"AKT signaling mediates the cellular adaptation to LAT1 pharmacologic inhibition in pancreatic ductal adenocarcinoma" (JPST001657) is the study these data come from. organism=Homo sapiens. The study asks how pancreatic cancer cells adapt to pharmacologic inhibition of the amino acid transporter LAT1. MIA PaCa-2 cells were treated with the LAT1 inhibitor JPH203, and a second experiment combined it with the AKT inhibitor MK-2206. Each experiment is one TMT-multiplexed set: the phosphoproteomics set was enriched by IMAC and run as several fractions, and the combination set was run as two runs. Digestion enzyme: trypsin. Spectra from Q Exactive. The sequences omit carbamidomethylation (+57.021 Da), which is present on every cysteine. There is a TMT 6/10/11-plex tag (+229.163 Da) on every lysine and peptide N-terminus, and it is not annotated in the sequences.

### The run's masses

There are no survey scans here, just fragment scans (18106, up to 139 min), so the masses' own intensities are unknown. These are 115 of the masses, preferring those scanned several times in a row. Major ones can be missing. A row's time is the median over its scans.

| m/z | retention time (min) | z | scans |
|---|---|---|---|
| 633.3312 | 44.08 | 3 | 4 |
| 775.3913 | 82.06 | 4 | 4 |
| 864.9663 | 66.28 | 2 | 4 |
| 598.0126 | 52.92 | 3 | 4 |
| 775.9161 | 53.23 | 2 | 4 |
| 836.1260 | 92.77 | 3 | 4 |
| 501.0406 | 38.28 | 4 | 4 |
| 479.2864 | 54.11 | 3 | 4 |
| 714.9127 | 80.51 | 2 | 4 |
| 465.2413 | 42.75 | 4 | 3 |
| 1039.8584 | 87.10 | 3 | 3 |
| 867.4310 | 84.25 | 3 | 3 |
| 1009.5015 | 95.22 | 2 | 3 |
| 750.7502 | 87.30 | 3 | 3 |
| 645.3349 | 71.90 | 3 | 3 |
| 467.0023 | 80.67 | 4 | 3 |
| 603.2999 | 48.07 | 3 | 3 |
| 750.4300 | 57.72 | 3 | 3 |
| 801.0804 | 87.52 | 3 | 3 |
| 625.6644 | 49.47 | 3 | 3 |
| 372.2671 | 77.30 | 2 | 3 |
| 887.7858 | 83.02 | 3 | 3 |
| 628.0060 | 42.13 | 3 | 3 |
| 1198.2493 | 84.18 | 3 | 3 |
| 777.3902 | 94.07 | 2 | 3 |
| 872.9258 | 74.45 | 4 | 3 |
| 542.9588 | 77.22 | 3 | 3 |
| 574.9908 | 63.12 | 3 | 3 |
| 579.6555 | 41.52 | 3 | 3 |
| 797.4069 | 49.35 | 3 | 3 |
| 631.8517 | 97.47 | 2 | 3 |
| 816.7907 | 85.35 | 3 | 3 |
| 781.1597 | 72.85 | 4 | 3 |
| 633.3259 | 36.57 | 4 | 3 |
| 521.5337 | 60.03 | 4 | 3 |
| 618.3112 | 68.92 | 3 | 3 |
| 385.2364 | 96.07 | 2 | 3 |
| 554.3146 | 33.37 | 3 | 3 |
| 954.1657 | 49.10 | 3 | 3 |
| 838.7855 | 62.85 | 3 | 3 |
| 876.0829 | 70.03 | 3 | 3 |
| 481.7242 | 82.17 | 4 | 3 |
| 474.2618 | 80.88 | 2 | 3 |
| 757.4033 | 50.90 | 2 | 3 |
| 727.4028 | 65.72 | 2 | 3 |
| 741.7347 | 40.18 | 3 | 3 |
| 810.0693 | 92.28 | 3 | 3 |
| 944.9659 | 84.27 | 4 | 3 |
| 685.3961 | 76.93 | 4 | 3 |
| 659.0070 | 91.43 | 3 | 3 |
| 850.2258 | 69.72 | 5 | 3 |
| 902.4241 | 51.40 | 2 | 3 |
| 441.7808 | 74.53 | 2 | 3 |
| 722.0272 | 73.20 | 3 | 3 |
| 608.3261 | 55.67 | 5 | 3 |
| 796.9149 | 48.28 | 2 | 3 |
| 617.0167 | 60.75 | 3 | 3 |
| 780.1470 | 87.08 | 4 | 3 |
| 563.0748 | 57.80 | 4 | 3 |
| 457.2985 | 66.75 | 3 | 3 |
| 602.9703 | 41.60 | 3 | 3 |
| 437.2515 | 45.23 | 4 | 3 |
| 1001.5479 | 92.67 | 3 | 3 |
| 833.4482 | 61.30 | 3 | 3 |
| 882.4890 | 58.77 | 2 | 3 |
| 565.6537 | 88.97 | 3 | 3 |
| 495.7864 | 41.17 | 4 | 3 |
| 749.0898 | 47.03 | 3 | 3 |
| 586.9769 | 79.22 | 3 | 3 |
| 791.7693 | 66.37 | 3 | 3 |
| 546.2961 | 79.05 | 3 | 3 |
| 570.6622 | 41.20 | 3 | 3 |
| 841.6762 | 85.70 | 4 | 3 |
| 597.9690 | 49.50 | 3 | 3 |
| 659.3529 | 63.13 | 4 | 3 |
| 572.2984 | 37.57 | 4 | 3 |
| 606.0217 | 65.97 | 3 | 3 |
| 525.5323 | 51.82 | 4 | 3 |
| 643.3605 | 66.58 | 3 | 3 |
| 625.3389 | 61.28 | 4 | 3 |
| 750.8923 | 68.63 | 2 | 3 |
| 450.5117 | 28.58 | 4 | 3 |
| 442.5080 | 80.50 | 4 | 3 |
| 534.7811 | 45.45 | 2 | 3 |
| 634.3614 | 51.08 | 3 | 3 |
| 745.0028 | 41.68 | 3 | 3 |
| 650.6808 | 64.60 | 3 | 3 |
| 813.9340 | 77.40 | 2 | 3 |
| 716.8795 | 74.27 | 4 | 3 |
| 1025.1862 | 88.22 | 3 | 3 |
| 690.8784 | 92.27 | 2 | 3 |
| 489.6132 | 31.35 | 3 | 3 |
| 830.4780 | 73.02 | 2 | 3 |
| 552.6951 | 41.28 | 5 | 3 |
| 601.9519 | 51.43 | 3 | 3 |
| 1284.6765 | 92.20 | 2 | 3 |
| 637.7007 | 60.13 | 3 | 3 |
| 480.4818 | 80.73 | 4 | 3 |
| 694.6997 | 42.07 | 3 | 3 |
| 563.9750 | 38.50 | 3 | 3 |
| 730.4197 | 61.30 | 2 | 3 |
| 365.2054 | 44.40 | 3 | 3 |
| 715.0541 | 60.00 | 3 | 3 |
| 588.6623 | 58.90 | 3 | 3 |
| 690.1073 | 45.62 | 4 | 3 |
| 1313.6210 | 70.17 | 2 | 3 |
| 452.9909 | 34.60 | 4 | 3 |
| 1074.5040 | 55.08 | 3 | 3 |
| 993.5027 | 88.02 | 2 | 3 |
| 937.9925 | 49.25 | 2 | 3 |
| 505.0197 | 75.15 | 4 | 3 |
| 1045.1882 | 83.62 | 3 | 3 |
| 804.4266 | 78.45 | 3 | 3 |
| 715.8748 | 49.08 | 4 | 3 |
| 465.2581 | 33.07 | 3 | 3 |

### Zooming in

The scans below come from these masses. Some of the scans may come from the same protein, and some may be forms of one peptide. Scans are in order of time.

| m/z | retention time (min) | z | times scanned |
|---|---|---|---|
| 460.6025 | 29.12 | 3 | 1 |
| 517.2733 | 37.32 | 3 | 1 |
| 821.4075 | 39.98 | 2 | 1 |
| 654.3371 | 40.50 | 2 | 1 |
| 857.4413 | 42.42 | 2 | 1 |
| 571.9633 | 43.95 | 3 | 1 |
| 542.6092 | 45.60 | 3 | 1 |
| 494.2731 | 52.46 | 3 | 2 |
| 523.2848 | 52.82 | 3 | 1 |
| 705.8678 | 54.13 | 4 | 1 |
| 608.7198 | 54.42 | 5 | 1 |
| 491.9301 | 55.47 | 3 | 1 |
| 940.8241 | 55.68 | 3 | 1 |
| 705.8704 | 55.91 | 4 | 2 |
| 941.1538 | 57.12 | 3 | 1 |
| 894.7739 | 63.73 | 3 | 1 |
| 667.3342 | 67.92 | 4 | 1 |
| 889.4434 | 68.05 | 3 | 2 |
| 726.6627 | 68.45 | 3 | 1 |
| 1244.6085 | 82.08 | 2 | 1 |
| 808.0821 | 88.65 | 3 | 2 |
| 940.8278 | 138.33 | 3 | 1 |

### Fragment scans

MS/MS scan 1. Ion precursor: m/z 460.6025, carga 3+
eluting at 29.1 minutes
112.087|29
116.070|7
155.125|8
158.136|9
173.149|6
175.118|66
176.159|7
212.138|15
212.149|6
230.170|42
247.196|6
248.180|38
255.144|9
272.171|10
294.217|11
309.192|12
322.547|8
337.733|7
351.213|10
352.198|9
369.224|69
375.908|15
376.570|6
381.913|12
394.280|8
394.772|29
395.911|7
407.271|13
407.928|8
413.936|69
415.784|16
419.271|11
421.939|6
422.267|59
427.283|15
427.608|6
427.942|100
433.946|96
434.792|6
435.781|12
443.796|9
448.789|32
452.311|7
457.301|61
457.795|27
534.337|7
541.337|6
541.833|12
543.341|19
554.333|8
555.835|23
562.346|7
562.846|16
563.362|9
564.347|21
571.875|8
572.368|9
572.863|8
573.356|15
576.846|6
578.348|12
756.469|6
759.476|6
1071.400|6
Ion assignments: 175.118: y1 | 272.171: y2 | 369.224: y3 | 294.217: b1 2+ | 337.733: b2 2+ | 415.784: b3 2+ | 255.144: y2-NH3 | 351.213: y3-H2O | 352.198: y3-NH3 | 407.271: b3-NH3 2+ | 457.301: b4-H3PO4 2+ | 427.942: prec-H3PO4 3+ | 112.087: imm R-NH3 | 230.170: whole tag
Top hit: KSRT(+79.97)PPR
Certainty: 99%
From: Serine/arginine repetitive matrix protein 2 (SRRM2, Q9UQ35) (or a close relative)

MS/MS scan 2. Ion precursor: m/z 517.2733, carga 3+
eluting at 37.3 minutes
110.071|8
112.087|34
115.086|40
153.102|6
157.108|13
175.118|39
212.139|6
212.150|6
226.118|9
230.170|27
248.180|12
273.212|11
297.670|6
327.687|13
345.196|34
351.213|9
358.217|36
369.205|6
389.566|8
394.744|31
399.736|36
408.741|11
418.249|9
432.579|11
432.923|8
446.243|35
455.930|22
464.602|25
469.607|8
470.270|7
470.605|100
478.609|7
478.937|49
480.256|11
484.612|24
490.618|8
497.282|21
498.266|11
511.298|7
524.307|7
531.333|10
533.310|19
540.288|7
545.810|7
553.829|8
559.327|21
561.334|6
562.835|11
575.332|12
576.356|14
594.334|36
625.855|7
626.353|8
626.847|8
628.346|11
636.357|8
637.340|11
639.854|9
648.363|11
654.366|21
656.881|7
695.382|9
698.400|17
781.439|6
Ion assignments: 175.118: y1 | 654.366: y5 | 327.687: y5 2+ | 345.196: b1 | 446.243: b2 | 559.327: b3 | 358.217: b4 2+ | 157.108: y1-H2O | 540.288: y4-NH3 | 636.357: y5-H2O | 637.340: y5-NH3 | 369.205: y6-H3PO4 2+ | 698.400: b4-NH3 | 399.736: b5-H3PO4 2+ | 418.249: a2 | 531.333: a3 | 484.612: prec-H3PO4 3+ | 351.213: int(PPR) | 480.256: int(PPRE) | 112.087: imm R-NH3 | 230.170: whole tag
Top hit: DTLRT(+79.97)PPRER
Certainty: 99%
From: Serine/arginine repetitive matrix protein 2 (SRRM2, Q9UQ35)

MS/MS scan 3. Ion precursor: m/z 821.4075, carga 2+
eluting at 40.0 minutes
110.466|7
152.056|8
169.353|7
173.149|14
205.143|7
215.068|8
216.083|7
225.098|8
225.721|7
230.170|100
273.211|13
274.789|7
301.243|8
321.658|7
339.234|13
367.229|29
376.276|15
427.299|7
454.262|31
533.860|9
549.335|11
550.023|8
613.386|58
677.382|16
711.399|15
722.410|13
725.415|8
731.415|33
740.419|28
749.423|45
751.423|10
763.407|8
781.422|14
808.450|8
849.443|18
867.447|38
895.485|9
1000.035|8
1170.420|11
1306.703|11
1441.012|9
Ion assignments: 376.276: y1 | 677.382: y4 | 367.229: b1 | 454.262: b2 | 711.399: b5 | 613.386: y4-CH4SO | 549.335: b3-H2O | 867.447: b7-H3PO4 | 339.234: a1 | 230.170: whole tag
Top hit: HSLSGSS(+79.97)PGM(+15.99)K
Certainty: 85%
Runners-up: HSLSGS(+79.97)SPGM(+15.99)K (10%)
Positional isomers that this scan does not fully resolve.
From: Serine/arginine repetitive matrix protein 2 (SRRM2, Q9UQ35)

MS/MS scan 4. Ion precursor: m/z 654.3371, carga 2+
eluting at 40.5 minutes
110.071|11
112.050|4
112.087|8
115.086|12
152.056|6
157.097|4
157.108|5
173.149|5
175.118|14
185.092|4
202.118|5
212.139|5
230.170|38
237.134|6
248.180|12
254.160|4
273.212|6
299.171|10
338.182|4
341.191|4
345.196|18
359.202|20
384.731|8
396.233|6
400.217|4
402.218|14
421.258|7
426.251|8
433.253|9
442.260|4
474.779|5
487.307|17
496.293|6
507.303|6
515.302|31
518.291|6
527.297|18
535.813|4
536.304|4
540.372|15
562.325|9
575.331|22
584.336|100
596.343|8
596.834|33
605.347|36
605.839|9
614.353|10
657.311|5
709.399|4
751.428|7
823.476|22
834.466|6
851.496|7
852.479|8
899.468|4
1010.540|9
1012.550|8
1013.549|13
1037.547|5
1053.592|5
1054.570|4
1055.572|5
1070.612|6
Ion assignments: 175.118: y1 | 359.202: y3 | 345.196: b1 | 402.218: b2 | 515.302: b3 | 384.731: b5 2+ | 157.108: y1-H2O | 341.191: y3-H2O | 433.253: y8-H3PO4 2+ | 751.428: b5-NH3 | 851.496: b6-H3PO4 | 426.251: b6-H3PO4 2+ | 474.779: b7-H3PO4 2+ | 518.291: b8-H3PO4 2+ | 487.307: a3 | 605.347: prec-H3PO4 2+ | 112.087: imm R-NH3 | 230.170: whole tag
Top hit: DGLPRT(+79.97)PSR
Certainty: 95%
From: Serine/arginine repetitive matrix protein 2 (SRRM2, Q9UQ35)

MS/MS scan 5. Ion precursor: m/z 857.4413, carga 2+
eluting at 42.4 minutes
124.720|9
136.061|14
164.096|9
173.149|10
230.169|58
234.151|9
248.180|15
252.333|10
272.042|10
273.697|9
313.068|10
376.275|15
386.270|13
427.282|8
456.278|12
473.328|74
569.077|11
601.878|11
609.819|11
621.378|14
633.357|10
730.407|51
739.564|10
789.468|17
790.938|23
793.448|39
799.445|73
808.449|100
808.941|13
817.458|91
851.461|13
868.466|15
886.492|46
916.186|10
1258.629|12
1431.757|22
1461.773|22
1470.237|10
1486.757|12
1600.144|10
Ion assignments: 376.275: y1 | 473.328: y2 | 633.357: y3 | 730.407: y4 | 386.270: b1 | 456.278: b2-NH3 | 886.492: b7-H3PO4 | 808.449: prec-H3PO4 2+ | 230.169: whole tag
Top hit: RSLSGSS(+79.97)PCPK
Certainty: 90%
Runners-up: RSLSGS(+79.97)SPCPK (5%)
Positional isomers that this scan does not fully resolve.
From: Serine/arginine repetitive matrix protein 2 (SRRM2, Q9UQ35)

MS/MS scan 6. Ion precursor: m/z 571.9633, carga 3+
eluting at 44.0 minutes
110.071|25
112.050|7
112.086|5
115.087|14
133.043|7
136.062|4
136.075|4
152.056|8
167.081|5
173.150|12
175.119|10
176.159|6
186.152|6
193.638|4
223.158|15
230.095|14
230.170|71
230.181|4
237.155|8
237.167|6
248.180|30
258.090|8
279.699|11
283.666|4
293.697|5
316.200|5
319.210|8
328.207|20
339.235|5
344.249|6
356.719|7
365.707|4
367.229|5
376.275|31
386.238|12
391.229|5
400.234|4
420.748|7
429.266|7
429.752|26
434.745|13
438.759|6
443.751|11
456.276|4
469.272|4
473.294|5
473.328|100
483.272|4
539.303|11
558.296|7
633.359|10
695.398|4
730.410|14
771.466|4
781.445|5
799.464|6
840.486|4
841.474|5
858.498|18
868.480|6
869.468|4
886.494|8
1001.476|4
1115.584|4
Same neutral mass as scan 5, in a different charge state, but 2 min later. A modification may sit on another residue here, which would move the fragments between the two sites. Recurring here: that scan's y1, y2, y3 and y4.
Ion assignments: 376.275: y1 | 473.328: y2 | 237.167: y2 2+ | 633.359: y3 | 730.410: y4 | 365.707: y4 2+ | 193.638: b1 2+ | 237.155: b2 2+ | 293.697: b3 2+ | 456.276: b2-NH3 | 328.207: b4-H3PO4 2+ | 356.719: b5-H3PO4 2+ | 799.464: b6-H3PO4 | 400.234: b6-H3PO4 2+ | 886.494: b7-H3PO4 | 443.751: b7-H3PO4 2+ | 539.303: prec-H3PO4 3+ | 112.086: imm R-NH3 | 133.043: imm C(cam) | 230.170: whole tag
Top hit: RSLS(+79.97)GSSPCPK
Certainty: 98%
From: Serine/arginine repetitive matrix protein 2 (SRRM2, Q9UQ35)

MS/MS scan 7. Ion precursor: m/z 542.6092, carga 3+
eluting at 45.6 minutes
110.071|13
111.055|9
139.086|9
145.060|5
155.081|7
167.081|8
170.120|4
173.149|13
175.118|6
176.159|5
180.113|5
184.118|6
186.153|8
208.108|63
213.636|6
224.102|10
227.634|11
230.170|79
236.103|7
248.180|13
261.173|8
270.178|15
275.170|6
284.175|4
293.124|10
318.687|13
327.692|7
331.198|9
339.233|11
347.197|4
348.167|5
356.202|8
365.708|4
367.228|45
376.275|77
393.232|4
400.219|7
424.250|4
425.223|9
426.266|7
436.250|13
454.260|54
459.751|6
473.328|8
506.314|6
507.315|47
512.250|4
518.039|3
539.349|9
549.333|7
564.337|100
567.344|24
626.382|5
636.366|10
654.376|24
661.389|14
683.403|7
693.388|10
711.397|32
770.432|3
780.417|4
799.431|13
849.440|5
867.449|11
Against scan 3, the neutral mass is about 15.99 Da lighter. Recurring here: scan 3's b1, b2, b5 and y1. Shifted by that mass: scan 3's y4 to 661.389.
Ion assignments: 376.275: y1 | 507.315: y2 | 564.337: y3 | 661.389: y4 | 331.198: y4 2+ | 367.228: b1 | 184.118: b1 2+ | 454.260: b2 | 227.634: b2 2+ | 567.344: b3 | 284.175: b3 2+ | 654.376: b4 | 327.692: b4 2+ | 711.397: b5 | 356.202: b5 2+ | 365.708: y5-H3PO4 2+ | 436.250: b2-H2O | 549.333: b3-H2O | 275.170: b3-H2O 2+ | 636.366: b4-H2O | 318.687: b4-H2O 2+ | 693.388: b5-H2O | 347.197: b5-H2O 2+ | 780.417: b6-H2O | 867.449: b7-H3PO4 | 339.233: a1 | 426.266: a2 | 539.349: a3 | 626.382: a4 | 683.403: a5 | 145.060: int(SG) | 155.081: int(PG) | 110.071: imm H | 230.170: whole tag
Top hit: HSLSGSS(+79.97)PGMK
Certainty: 80%
Runners-up: HSLSGS(+79.97)SPGMK (15%)
Positional isomers that this scan does not fully resolve.
From: Serine/arginine repetitive matrix protein 2 (SRRM2, Q9UQ35)

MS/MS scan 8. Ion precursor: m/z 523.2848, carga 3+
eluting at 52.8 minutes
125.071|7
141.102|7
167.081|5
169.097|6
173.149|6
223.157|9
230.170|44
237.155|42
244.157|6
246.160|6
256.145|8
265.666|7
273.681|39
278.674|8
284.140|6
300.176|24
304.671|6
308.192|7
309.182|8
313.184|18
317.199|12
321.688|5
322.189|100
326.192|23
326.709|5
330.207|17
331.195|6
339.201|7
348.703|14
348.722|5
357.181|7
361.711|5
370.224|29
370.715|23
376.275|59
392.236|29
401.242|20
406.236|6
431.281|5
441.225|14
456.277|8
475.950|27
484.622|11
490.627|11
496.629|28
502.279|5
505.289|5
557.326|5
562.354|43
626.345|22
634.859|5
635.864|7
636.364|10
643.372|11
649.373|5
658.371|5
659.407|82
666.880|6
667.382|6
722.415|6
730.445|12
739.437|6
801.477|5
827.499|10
Ion assignments: 376.275: y1 | 562.354: y2 | 659.407: y3 | 330.207: y3 2+ | 730.445: y4 | 827.499: y5 | 317.199: b1 | 237.155: b2 2+ | 456.277: b2-NH3 | 557.326: b3-NH3 | 278.674: b3-H2O 2+ | 643.372: b4-H3PO4 | 322.189: b4-H3PO4 2+ | 370.715: b5-H3PO4 2+ | 406.236: b6-H3PO4 2+ | 490.627: prec-H3PO4 3+ | 141.102: int(PA-CO) | 169.097: int(PA) | 256.145: int(PW-CO) | 284.140: int(PW) | 230.170: whole tag
Top hit: SRTS(+79.97)PAPWK
Certainty: 80%
Runners-up: SRT(+79.97)SPAPWK (20%)
Positional isomers that this scan does not fully resolve.
From: Serine/arginine repetitive matrix protein 2 (SRRM2, Q9UQ35)

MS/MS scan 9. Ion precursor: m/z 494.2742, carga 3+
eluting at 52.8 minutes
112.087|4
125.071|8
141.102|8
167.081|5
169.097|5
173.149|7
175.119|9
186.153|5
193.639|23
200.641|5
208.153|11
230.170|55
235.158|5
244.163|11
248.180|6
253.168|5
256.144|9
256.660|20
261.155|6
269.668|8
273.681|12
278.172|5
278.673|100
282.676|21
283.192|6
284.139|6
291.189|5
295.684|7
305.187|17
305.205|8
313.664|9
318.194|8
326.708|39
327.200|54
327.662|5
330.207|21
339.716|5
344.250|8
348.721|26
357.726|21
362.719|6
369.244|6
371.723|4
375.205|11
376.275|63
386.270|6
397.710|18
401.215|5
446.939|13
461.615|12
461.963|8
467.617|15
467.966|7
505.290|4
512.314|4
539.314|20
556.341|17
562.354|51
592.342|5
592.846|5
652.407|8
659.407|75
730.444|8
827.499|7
Ion assignments: 376.275: y1 | 562.354: y2 | 659.407: y3 | 330.207: y3 2+ | 730.444: y4 | 827.499: y5 | 386.270: b1 | 193.639: b1 2+ | 244.163: b2 2+ | 327.662: b3 2+ | 235.158: b2-H2O 2+ | 556.341: b3-H3PO4 | 278.673: b3-H3PO4 2+ | 327.200: b4-H3PO4 2+ | 362.719: b5-H3PO4 2+ | 461.615: prec-H3PO4 3+ | 141.102: int(PA-CO) | 169.097: int(PA) | 256.144: int(PW-CO) | 284.139: int(PW) | 112.087: imm R-NH3 | 230.170: whole tag
Top hit: RTS(+79.97)PAPWK
Certainty: 95%
Runners-up: RT(+79.97)SPAPWK (5%)
Positional isomers that this scan does not fully resolve.
From: Serine/arginine repetitive matrix protein 2 (SRRM2, Q9UQ35)

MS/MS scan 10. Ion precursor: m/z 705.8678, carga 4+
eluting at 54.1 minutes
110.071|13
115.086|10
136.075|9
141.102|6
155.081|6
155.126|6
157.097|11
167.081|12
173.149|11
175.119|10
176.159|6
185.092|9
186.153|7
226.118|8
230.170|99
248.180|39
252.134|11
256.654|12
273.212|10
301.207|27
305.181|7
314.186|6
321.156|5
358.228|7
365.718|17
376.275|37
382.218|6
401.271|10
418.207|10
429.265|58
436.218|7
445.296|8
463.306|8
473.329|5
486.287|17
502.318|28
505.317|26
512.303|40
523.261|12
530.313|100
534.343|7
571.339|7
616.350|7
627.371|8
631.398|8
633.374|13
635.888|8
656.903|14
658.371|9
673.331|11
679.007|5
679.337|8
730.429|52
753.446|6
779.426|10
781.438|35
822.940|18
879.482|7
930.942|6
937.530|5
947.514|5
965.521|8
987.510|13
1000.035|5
Ion assignments: 376.275: y1 | 505.317: y2 | 633.374: y3 | 730.429: y4 | 365.718: y4 2+ | 987.510: y6 | 301.207: b1 | 429.265: b2 | 530.313: b3 | 627.371: b4 | 781.438: b6 | 965.521: b8 | 616.350: y3-NH3 | 779.426: y10-H3PO4 2+ | 822.940: y11-H3PO4 2+ | 879.482: y12-H3PO4 2+ | 1000.035: y15-H3PO4 2+ | 512.303: b3-H2O | 947.514: b8-H2O | 273.212: a1 | 401.271: a2 | 502.318: a3 | 753.446: a6 | 937.530: a8 | 155.081: int(PG) | 157.097: int(PS-CO) | 167.081: int(PS-H2O) | 185.092: int(PS) | 226.118: int(PQ) | 252.134: int(PPG) | 436.218: int(PPGPS) | 445.296: int(SK) | 230.170: whole tag
Top hit: AQTPPGPSLSGSKS(+79.97)PCPQEK
Certainty: 75%
Runners-up: AQTPPGPSLSGS(+79.97)KSPCPQEK (15%)
Positional isomers that this scan does not fully resolve.
From: Serine/arginine repetitive matrix protein 2 (SRRM2, Q9UQ35)

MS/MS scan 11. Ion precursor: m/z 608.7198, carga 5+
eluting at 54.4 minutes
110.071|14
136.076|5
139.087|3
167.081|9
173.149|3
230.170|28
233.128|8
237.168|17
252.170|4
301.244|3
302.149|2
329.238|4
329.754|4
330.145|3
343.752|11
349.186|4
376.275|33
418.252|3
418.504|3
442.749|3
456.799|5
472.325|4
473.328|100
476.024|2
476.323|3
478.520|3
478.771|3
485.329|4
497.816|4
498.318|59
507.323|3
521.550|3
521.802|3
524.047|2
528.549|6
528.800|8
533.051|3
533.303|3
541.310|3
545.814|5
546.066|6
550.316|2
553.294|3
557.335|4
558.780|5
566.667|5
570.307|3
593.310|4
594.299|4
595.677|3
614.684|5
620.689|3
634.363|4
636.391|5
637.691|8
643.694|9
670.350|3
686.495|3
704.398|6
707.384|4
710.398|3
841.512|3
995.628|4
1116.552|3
Ion assignments: 376.275: y1 | 473.328: y2 | 237.168: y2 2+ | 636.391: y3 | 329.238: b1 | 686.495: b2 | 343.752: b2 2+ | 456.799: b4 2+ | 995.628: b5-H3PO4 | 498.318: b5-H3PO4 2+ | 301.244: a1 | 110.071: imm H | 136.076: imm Y | 230.170: whole tag
Top hit: VKPET(+79.97)PPRQSHSGSIS(+79.97)PYPK
Certainty: 30%
Runners-up: VKPET(+79.97)PPRQS(+79.97)HSGSISPYPK (15%); VKPET(+79.97)PPRQSHS(+79.97)GSISPYPK (10%); VKPETPPRQSHSGS(+79.97)IS(+79.97)PYPK (5%)
Positional isomers that this scan does not fully resolve.
From: Serine/arginine repetitive matrix protein 2 (SRRM2, Q9UQ35), if the peptide is right

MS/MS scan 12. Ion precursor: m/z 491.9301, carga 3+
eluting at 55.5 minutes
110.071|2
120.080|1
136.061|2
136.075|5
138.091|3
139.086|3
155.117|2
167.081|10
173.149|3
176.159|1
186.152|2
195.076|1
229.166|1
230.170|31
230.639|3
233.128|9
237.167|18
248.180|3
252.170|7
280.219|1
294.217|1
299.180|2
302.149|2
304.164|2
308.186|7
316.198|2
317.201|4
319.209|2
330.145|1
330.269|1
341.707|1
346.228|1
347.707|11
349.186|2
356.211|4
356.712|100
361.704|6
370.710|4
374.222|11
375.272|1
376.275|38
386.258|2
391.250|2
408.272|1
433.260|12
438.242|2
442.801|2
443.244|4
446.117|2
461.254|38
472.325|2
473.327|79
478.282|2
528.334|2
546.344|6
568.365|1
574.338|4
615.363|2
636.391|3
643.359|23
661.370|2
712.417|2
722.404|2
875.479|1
Ion assignments: 376.275: y1 | 473.327: y2 | 237.167: y2 2+ | 636.391: y3 | 317.201: b1 | 374.222: b2 | 461.254: b3 | 574.338: b4 | 356.211: b2-H2O | 443.244: b3-H2O | 643.359: b5-H3PO4 | 346.228: a2 | 433.260: a3 | 546.344: a4 | 136.075: imm Y | 230.170: whole tag
Top hit: SGSIS(+79.97)PYPK
Certainty: 98%
From: Serine/arginine repetitive matrix protein 2 (SRRM2, Q9UQ35)

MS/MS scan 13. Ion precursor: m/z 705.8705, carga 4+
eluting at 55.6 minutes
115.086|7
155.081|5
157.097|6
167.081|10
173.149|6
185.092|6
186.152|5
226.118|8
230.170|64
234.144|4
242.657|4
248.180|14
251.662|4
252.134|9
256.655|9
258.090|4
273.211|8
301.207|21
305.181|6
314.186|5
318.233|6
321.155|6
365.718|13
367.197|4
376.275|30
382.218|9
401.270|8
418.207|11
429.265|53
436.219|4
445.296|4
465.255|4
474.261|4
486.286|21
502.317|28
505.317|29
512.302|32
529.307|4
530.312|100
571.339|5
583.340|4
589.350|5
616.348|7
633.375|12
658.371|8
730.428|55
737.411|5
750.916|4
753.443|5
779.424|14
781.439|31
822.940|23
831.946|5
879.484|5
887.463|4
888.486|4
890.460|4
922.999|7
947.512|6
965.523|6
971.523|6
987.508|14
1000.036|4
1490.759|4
Ion assignments: 376.275: y1 | 505.317: y2 | 633.375: y3 | 730.428: y4 | 365.718: y4 2+ | 890.460: y5 | 987.508: y6 | 301.207: b1 | 429.265: b2 | 530.312: b3 | 781.439: b6 | 965.523: b8 | 616.348: y3-NH3 | 750.916: y9-H3PO4 2+ | 779.424: y10-H3PO4 2+ | 822.940: y11-H3PO4 2+ | 879.484: y12-H3PO4 2+ | 922.999: y13-H3PO4 2+ | 971.523: y14-H3PO4 2+ | 1000.036: y15-H3PO4 2+ | 512.302: b3-H2O | 947.512: b8-H2O | 273.211: a1 | 401.270: a2 | 502.317: a3 | 753.443: a6 | 155.081: int(PG) | 157.097: int(PS-CO) | 167.081: int(PS-H2O) | 185.092: int(PS) | 226.118: int(PQ) | 252.134: int(PPG) | 258.090: int(PC) | 436.219: int(PPGPS) | 445.296: int(SK) | 589.350: int(SGSK) | 230.170: whole tag
Top hit: AQTPPGPSLSGSKS(+79.97)PCPQEK
Certainty: 75%
Runners-up: AQTPPGPSLSGS(+79.97)KSPCPQEK (20%)
Positional isomers that this scan does not fully resolve.
From: Serine/arginine repetitive matrix protein 2 (SRRM2, Q9UQ35)

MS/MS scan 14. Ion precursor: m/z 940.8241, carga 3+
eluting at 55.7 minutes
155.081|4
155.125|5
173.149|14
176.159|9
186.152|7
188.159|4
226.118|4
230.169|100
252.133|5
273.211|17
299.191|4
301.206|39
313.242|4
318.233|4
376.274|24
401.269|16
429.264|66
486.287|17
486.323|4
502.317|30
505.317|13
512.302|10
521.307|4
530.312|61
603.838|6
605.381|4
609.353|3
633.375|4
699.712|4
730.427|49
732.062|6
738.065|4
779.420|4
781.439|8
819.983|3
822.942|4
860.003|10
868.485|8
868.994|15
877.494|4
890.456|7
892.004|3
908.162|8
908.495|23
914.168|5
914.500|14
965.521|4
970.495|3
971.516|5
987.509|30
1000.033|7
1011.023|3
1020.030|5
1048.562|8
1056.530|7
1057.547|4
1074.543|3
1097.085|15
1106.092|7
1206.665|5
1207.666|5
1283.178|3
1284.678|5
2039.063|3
Ion assignments: 376.274: y1 | 505.317: y2 | 633.375: y3 | 730.427: y4 | 890.456: y5 | 987.509: y6 | 1074.543: y7 | 301.206: b1 | 429.264: b2 | 530.312: b3 | 781.439: b6 | 965.521: b8 | 1056.530: y7-H2O | 779.420: y10-H3PO4 2+ | 822.942: y11-H3PO4 2+ | 971.516: y14-H3PO4 2+ | 1000.033: y15-H3PO4 2+ | 1048.562: y16-H3PO4 2+ | 1097.085: y17-H3PO4 2+ | 512.302: b3-H2O | 609.353: b4-H2O | 868.485: b14-H3PO4 2+ | 273.211: a1 | 401.269: a2 | 502.317: a3 | 908.162: prec-H3PO4 3+ | 155.081: int(PG) | 226.118: int(PQ) | 252.133: int(PPG) | 230.169: whole tag | 868.994: b14-H3PO4 2+ isotope | 908.495: prec-H3PO4 3+ isotope
Top hit: AQTPPGPSLSGS(+79.97)KSPCPQEK
Certainty: 60%
Runners-up: AQTPPGPSLSGSKS(+79.97)PCPQEK (30%); AQTPPGPSLS(+79.97)GSKSPCPQEK (10%)
Positional isomers that this scan does not fully resolve.
From: Serine/arginine repetitive matrix protein 2 (SRRM2, Q9UQ35)

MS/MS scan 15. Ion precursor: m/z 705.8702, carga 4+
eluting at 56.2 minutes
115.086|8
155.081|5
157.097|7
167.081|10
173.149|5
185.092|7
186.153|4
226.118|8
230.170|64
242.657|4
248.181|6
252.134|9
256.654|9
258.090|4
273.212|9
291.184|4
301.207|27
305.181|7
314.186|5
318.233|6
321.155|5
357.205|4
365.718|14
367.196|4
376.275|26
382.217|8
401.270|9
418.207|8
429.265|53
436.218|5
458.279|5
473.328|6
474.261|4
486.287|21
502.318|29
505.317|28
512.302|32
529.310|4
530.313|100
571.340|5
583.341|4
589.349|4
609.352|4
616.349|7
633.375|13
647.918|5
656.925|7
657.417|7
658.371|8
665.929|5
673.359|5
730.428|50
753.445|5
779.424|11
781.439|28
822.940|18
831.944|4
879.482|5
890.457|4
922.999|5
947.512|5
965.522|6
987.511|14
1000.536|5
Ion assignments: 376.275: y1 | 505.317: y2 | 633.375: y3 | 730.428: y4 | 365.718: y4 2+ | 890.457: y5 | 987.511: y6 | 301.207: b1 | 429.265: b2 | 530.313: b3 | 781.439: b6 | 965.522: b8 | 616.349: y3-NH3 | 357.205: y4-NH3 2+ | 779.424: y10-H3PO4 2+ | 822.940: y11-H3PO4 2+ | 879.482: y12-H3PO4 2+ | 922.999: y13-H3PO4 2+ | 512.302: b3-H2O | 609.352: b4-H2O | 947.512: b8-H2O | 273.212: a1 | 401.270: a2 | 502.318: a3 | 753.445: a6 | 155.081: int(PG) | 157.097: int(PS-CO) | 167.081: int(PS-H2O) | 185.092: int(PS) | 226.118: int(PQ) | 252.134: int(PPG) | 258.090: int(PC) | 436.218: int(PPGPS) | 589.349: int(SGSK) | 230.170: whole tag
Top hit: AQTPPGPSLSGSKS(+79.97)PCPQEK
Certainty: 75%
Runners-up: AQTPPGPSLSGS(+79.97)KSPCPQEK (20%)
Positional isomers that this scan does not fully resolve.
From: Serine/arginine repetitive matrix protein 2 (SRRM2, Q9UQ35)

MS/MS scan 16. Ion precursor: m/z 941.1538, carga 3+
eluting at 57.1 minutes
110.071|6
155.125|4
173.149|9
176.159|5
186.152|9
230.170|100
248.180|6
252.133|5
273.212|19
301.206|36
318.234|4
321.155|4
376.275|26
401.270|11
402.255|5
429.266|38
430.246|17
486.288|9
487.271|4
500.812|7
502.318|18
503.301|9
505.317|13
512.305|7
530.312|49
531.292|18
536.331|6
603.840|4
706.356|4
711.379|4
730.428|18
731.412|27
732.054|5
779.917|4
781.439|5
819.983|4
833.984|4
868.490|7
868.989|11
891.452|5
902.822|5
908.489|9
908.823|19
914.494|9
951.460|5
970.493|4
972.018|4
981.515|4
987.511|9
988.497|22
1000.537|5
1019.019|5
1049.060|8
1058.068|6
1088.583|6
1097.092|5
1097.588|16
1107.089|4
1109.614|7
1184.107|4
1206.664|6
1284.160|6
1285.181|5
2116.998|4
Ion assignments: 376.275: y1 | 505.317: y2 | 731.412: y4 | 988.497: y6 | 301.206: b1 | 429.266: b2 | 530.312: b3 | 781.439: b6 | 970.493: y6-H2O | 779.917: y10-H2O 2+ | 972.018: y14-H3PO4 2+ | 1000.537: y15-H3PO4 2+ | 1049.060: y16-H3PO4 2+ | 1097.588: y17-H3PO4 2+ | 512.305: b3-H2O | 868.490: b14-H3PO4 2+ | 273.212: a1 | 401.270: a2 | 502.318: a3 | 908.489: prec-H3PO4 3+ | 252.133: int(PPG) | 230.170: whole tag | 868.989: b14-H3PO4 2+ isotope | 908.823: prec-H3PO4 3+ isotope
Top hit: AQTPPGPS(+79.97)LSGSKSPCPQ(+0.98)EK
Certainty: 75%
Runners-up: AQTPPGPSLSGSKS(+79.97)PCPQEK with an M+1 precursor (5%)
From: Serine/arginine repetitive matrix protein 2 (SRRM2, Q9UQ35), if the peptide is right

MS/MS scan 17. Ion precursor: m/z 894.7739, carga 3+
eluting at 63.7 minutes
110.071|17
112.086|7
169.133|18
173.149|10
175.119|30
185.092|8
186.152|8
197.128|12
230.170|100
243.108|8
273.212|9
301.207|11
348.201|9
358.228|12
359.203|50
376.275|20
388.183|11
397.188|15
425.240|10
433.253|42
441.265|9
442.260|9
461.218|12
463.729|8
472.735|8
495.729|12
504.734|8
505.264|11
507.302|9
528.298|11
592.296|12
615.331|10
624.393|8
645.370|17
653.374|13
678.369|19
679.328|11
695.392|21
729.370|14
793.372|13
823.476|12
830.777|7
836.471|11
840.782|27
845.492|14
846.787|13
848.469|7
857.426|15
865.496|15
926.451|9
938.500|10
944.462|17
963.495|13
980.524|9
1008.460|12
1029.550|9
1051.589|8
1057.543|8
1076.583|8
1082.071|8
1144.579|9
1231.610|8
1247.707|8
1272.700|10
Ion assignments: 175.119: y1 | 359.203: y3 | 397.188: y6 2+ | 301.207: b1 | 358.228: b2 | 505.264: b3 | 592.296: b4 | 679.328: b5 | 793.372: b6 | 1008.460: b8 | 695.392: y6-H3PO4 | 348.201: y6-H3PO4 2+ | 388.183: y6-H2O 2+ | 865.496: y8-H3PO4 | 433.253: y8-H3PO4 2+ | 980.524: y9-H3PO4 | 645.370: y12-H3PO4 2+ | 441.265: b3-CH4SO | 528.298: b4-CH4SO | 615.331: b5-CH4SO | 729.370: b6-CH4SO | 857.426: b7-CH4SO | 944.462: b8-CH4SO | 1057.543: b9-CH4SO | 1144.579: b10-CH4SO | 1231.610: b11-CH4SO | 273.212: a1 | 425.240: int(PVLD) | 112.086: imm R-NH3 | 230.170: whole tag
Top hit: AGM(+15.99)SSNQSISSPVLDAVPRT(+79.97)PSR
Certainty: 98%
From: Serine/arginine repetitive matrix protein 2 (SRRM2, Q9UQ35)

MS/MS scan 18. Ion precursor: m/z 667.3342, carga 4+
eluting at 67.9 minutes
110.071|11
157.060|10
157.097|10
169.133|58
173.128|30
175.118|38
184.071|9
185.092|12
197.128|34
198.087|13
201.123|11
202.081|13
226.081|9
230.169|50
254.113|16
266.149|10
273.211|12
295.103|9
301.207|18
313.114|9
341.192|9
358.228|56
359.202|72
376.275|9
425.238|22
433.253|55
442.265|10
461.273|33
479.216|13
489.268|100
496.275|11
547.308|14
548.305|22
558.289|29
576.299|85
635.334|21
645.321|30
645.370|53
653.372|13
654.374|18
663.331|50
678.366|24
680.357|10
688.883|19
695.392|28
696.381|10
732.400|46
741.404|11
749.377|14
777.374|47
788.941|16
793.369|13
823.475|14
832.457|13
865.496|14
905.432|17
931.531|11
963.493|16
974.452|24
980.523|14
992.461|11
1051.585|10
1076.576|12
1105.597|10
Compared with scan 17, this peptide measures about 15.99 Da lighter. The peaks in common include that scan's b1, b2, y1 and y3. Shifted by that mass: scan 17's b3 to 489.268, b4 to 576.299, b5 to 663.331, b6 to 777.374, b8 to 992.461.
Ion assignments: 175.118: y1 | 359.202: y3 | 793.369: y6 | 301.207: b1 | 358.228: b2 | 489.268: b3 | 576.299: b4 | 663.331: b5 | 777.374: b6 | 905.432: b7 | 992.461: b8 | 341.192: y3-H2O | 695.392: y6-H3PO4 | 865.496: y8-H3PO4 | 433.253: y8-H3PO4 2+ | 980.523: y9-H3PO4 | 547.308: y10-H3PO4 2+ | 645.370: y12-H3PO4 2+ | 688.883: y13-H3PO4 2+ | 732.400: y14-H3PO4 2+ | 788.941: y15-H3PO4 2+ | 832.457: y16-H3PO4 2+ | 558.289: b4-H2O | 645.321: b5-H2O | 974.452: b8-H2O | 273.211: a1 | 461.273: a3 | 548.305: a4 | 635.334: a5 | 749.377: a6 | 157.097: int(SP-CO) | 169.133: int(PV-CO) | 173.128: int(SI-CO) | 184.071: int(SN-H2O) | 185.092: int(SP) | 197.128: int(PV) | 201.123: int(SI) | 202.081: int(SN) | 425.238: int(PVLD) | 496.275: int(PVLDA) | 230.169: whole tag
Top hit: AGMSSNQSISSPVLDAVPRT(+79.97)PSR
Certainty: 95%
From: Serine/arginine repetitive matrix protein 2 (SRRM2, Q9UQ35)

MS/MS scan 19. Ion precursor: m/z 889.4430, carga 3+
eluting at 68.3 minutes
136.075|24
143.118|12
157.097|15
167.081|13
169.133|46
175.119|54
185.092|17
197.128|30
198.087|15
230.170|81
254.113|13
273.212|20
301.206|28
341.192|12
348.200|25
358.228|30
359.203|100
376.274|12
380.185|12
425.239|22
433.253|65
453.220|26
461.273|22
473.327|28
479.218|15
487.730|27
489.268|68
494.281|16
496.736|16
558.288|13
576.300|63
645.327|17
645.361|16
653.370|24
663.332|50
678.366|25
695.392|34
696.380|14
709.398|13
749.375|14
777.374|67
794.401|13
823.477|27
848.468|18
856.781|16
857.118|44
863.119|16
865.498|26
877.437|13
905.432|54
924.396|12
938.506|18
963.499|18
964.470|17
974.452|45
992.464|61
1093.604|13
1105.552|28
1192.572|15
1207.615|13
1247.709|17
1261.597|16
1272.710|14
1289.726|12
Same neutral mass as scan 18, at another charge and at about the same time. Shared peaks include that scan's b3, b4, b5, b6, b7, b8, y1 and y3.
Ion assignments: 175.119: y1 | 359.203: y3 | 301.206: b1 | 358.228: b2 | 489.268: b3 | 576.300: b4 | 663.332: b5 | 777.374: b6 | 905.432: b7 | 992.464: b8 | 1105.552: b9 | 1192.572: b10 | 341.192: y3-H2O | 695.392: y6-H3PO4 | 348.200: y6-H3PO4 2+ | 865.498: y8-H3PO4 | 433.253: y8-H3PO4 2+ | 1093.604: y10-H3PO4 | 1289.726: y12-H3PO4 | 558.288: b4-H2O | 645.327: b5-H2O | 974.452: b8-H2O | 1261.597: b11-H2O | 273.212: a1 | 461.273: a3 | 749.375: a6 | 877.437: a7 | 964.470: a8 | 856.781: prec-H3PO4 3+ | 157.097: int(SP-CO) | 167.081: int(SP-H2O) | 169.133: int(PV-CO) | 185.092: int(SP) | 197.128: int(PV) | 425.239: int(PVLD) | 230.170: whole tag | 857.118: prec-H3PO4 3+ isotope
Top hit: AGMSSNQSISSPVLDAVPRT(+79.97)PSR
Certainty: 95%
From: Serine/arginine repetitive matrix protein 2 (SRRM2, Q9UQ35)

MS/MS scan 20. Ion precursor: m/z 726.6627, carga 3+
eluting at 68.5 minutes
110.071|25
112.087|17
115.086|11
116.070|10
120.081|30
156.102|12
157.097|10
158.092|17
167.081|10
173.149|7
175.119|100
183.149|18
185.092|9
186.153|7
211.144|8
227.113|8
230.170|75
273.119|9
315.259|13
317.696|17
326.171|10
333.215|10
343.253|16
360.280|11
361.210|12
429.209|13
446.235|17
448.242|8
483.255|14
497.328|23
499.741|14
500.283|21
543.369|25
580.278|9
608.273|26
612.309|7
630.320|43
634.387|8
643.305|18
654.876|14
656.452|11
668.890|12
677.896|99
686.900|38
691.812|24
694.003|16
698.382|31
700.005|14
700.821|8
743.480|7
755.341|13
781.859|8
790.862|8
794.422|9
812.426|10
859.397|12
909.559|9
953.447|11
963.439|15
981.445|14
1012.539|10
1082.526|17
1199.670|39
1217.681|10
Ion assignments: 175.119: y1 | 500.283: y4 | 698.382: y6 | 361.210: b1 | 448.242: b2 | 608.273: b3 | 755.341: b4 | 499.741: b6 2+ | 158.092: y1-NH3 | 273.119: y2-NH3 | 483.255: y4-NH3 | 1082.526: y10-H3PO4 | 981.445: b6-NH3 | 691.812: b10-H3PO4 2+ | 790.862: b12-H3PO4 2+ | 953.447: b15-H3PO4 2+ | 333.215: a1 | 580.278: a3 | 694.003: prec-H3PO4 3+ | 326.171: int(PLD) | 112.087: imm R-NH3 | 120.081: imm F | 230.170: whole tag
Top hit: MSCFSRPSMS(+79.97)PTPLDR
Certainty: 85%
Runners-up: MSCFSRPS(+79.97)MSPTPLDR (10%)
Positional isomers that this scan does not fully resolve.
From: Serine/arginine repetitive matrix protein 2 (SRRM2, Q9UQ35)

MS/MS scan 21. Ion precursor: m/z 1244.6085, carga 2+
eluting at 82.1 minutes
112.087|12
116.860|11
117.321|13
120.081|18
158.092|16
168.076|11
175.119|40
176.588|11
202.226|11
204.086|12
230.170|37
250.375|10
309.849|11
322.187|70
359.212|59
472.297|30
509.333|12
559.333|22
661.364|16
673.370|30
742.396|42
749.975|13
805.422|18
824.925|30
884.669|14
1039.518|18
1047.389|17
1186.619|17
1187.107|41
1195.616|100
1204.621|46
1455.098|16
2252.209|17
Ion assignments: 175.119: y1 | 322.187: y2 | 661.364: y5 | 805.422: y7 | 1039.518: y9 | 824.925: y14 2+ | 359.212: b1 | 472.297: b2 | 559.333: b3 | 673.370: b4 | 158.092: y1-NH3 | 742.396: b5-H3PO4 | 1195.616: prec-H3PO4 2+ | 112.087: imm R-NH3 | 120.081: imm F | 230.170: whole tag
Top hit: ELSNS(+79.97)PLRENSFGSPLEFR
Certainty: 99%
From: Serine/arginine repetitive matrix protein 2 (SRRM2, Q9UQ35)

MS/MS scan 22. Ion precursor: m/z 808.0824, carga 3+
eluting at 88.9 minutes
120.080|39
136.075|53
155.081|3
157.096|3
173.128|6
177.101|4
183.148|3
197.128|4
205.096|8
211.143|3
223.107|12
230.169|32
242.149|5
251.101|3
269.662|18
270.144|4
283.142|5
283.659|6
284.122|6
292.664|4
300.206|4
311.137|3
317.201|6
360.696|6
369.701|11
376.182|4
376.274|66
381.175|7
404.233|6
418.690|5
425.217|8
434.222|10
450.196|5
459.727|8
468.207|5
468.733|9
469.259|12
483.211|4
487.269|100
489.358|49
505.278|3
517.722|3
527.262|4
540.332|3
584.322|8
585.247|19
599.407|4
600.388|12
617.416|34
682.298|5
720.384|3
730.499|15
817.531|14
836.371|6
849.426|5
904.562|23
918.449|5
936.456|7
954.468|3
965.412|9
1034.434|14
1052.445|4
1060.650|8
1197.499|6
Ion assignments: 376.274: y1 | 489.358: y2 | 617.416: y3 | 730.499: y4 | 817.531: y5 | 904.562: y6 | 1060.650: y8 | 317.201: b1 | 404.233: b2 | 585.247: b3 | 682.298: b4 | 836.371: b6 | 965.412: b7 | 1052.445: b8 | 599.407: y3-H2O | 600.388: y3-NH3 | 487.269: b3-H3PO4 | 584.322: b4-H3PO4 | 954.468: b8-H3PO4 | 1034.434: b8-H2O | 1197.499: b9-H2O | 155.081: int(PG) | 157.096: int(GV) | 177.101: int(FG-CO) | 205.096: int(FG) | 223.107: int(SY-CO) | 242.149: int(LQ) | 251.101: int(SY) | 283.142: int(YF-CO) | 284.122: int(PGE) | 311.137: int(YF) | 381.175: int(PPGE) | 468.207: int(PPGES) | 120.080: imm F | 136.075: imm Y | 230.169: whole tag
Top hit: SST(+79.97)PPGESYFGVSSLQLK
Certainty: 95%
From: Serine/arginine repetitive matrix protein 2 (SRRM2, Q9UQ35)

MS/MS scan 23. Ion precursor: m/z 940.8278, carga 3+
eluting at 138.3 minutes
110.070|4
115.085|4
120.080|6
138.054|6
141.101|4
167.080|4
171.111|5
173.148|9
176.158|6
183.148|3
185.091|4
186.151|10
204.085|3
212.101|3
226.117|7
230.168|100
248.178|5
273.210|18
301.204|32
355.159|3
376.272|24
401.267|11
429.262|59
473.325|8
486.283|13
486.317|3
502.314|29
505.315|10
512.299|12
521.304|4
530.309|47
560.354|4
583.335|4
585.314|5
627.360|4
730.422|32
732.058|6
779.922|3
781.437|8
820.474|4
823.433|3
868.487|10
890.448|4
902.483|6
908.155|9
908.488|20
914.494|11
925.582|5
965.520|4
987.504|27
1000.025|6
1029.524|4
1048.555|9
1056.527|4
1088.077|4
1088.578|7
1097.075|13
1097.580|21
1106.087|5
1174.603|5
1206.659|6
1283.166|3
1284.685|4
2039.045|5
Ion assignments: 376.272: y1 | 505.315: y2 | 730.422: y4 | 890.448: y5 | 987.504: y6 | 301.204: b1 | 429.262: b2 | 530.309: b3 | 627.360: b4 | 781.437: b6 | 965.520: b8 | 1056.527: y7-H3PO4 | 1000.025: y15-H3PO4 2+ | 1048.555: y16-H3PO4 2+ | 1097.075: y17-H3PO4 2+ | 512.299: b3-H2O | 868.487: b14-H3PO4 2+ | 273.210: a1 | 401.267: a2 | 502.314: a3 | 908.155: prec-H3PO4 3+ | 167.080: int(PS-H2O) | 185.091: int(PS) | 226.117: int(PQ) | 355.159: int(PQE) | 230.168: whole tag | 908.488: prec-H3PO4 3+ isotope | 1097.580: y17-H3PO4 2+ isotope
Top hit: AQTPPGPSLSGSKS(+79.97)PCPQEK
Certainty: 80%
Runners-up: AQTPPGPSLSGS(+79.97)KSPCPQEK (5%); AQTPPGPSLS(+79.97)GSKSPCPQEK (5%)
Positional isomers that this scan does not fully resolve.
From: Serine/arginine repetitive matrix protein 2 (SRRM2, Q9UQ35)

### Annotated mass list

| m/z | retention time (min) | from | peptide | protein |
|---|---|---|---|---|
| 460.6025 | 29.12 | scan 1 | KSRT(+79.97)PPR | SRRM2 (or a close relative) |
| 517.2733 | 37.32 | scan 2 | DTLRT(+79.97)PPRER | SRRM2 |
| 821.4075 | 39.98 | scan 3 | HSLSGSS(+79.97)PGM(+15.99)K (site uncertain) | SRRM2 |
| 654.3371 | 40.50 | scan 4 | DGLPRT(+79.97)PSR | SRRM2 |
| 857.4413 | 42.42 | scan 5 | RSLSGSS(+79.97)PCPK (site uncertain) | SRRM2 |
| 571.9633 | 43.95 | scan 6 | RSLS(+79.97)GSSPCPK | SRRM2 |
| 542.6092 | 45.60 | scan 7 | HSLSGSS(+79.97)PGMK (site uncertain) | SRRM2 |
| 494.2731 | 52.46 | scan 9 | RTS(+79.97)PAPWK (site uncertain) | SRRM2 |
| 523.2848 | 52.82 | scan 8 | SRTS(+79.97)PAPWK (site uncertain) | SRRM2 |
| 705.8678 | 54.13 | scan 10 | AQTPPGPSLSGSKS(+79.97)PCPQEK (site uncertain) | SRRM2 |
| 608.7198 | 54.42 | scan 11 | VKPET(+79.97)PPRQSHSGSIS(+79.97)PYPK (only a guess) | SRRM2, if the peptide is right |
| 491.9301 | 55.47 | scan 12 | SGSIS(+79.97)PYPK | SRRM2 |
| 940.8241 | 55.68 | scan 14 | AQTPPGPSLSGS(+79.97)KSPCPQEK (site uncertain) | SRRM2 |
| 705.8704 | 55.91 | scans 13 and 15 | AQTPPGPSLSGSKS(+79.97)PCPQEK (site uncertain) | SRRM2 |
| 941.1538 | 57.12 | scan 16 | AQTPPGPS(+79.97)LSGSKSPCPQ(+0.98)EK (uncertain) | SRRM2, if the peptide is right |
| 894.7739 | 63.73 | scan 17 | AGM(+15.99)SSNQSISSPVLDAVPRT(+79.97)PSR | SRRM2 |
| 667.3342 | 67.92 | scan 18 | AGMSSNQSISSPVLDAVPRT(+79.97)PSR | SRRM2 |
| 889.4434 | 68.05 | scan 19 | AGMSSNQSISSPVLDAVPRT(+79.97)PSR | SRRM2 |
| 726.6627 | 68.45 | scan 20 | MSCFSRPSMS(+79.97)PTPLDR (site uncertain) | SRRM2 |
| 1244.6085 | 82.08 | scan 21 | ELSNS(+79.97)PLRENSFGSPLEFR | SRRM2 |
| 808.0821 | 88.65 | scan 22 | SST(+79.97)PPGESYFGVSSLQLK | SRRM2 |
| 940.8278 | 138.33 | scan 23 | AQTPPGPSLSGSKS(+79.97)PCPQEK (site uncertain) | SRRM2 |

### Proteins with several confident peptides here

- Scans 1, 2, 3, 4, 5, 6, 7, 8, 9, 10, 12, 13, 14, 15, 17, 18, 19, 20, 21, 22 and 23: 13 peptides of Serine/arginine repetitive matrix protein 2 (SRRM2, Q9UQ35). These scans cover residues 777-787, 807-813, 990-998, 1001-1020, 1041-1058, 1204-1213, 1316-1334, 1394-1416, 1429-1437, 1457-1467, 1854-1862 and 2114-2129 of its 2752 residues. 1 of the peptides could also come from a close relative. Scans 11 and 16 may belong here too.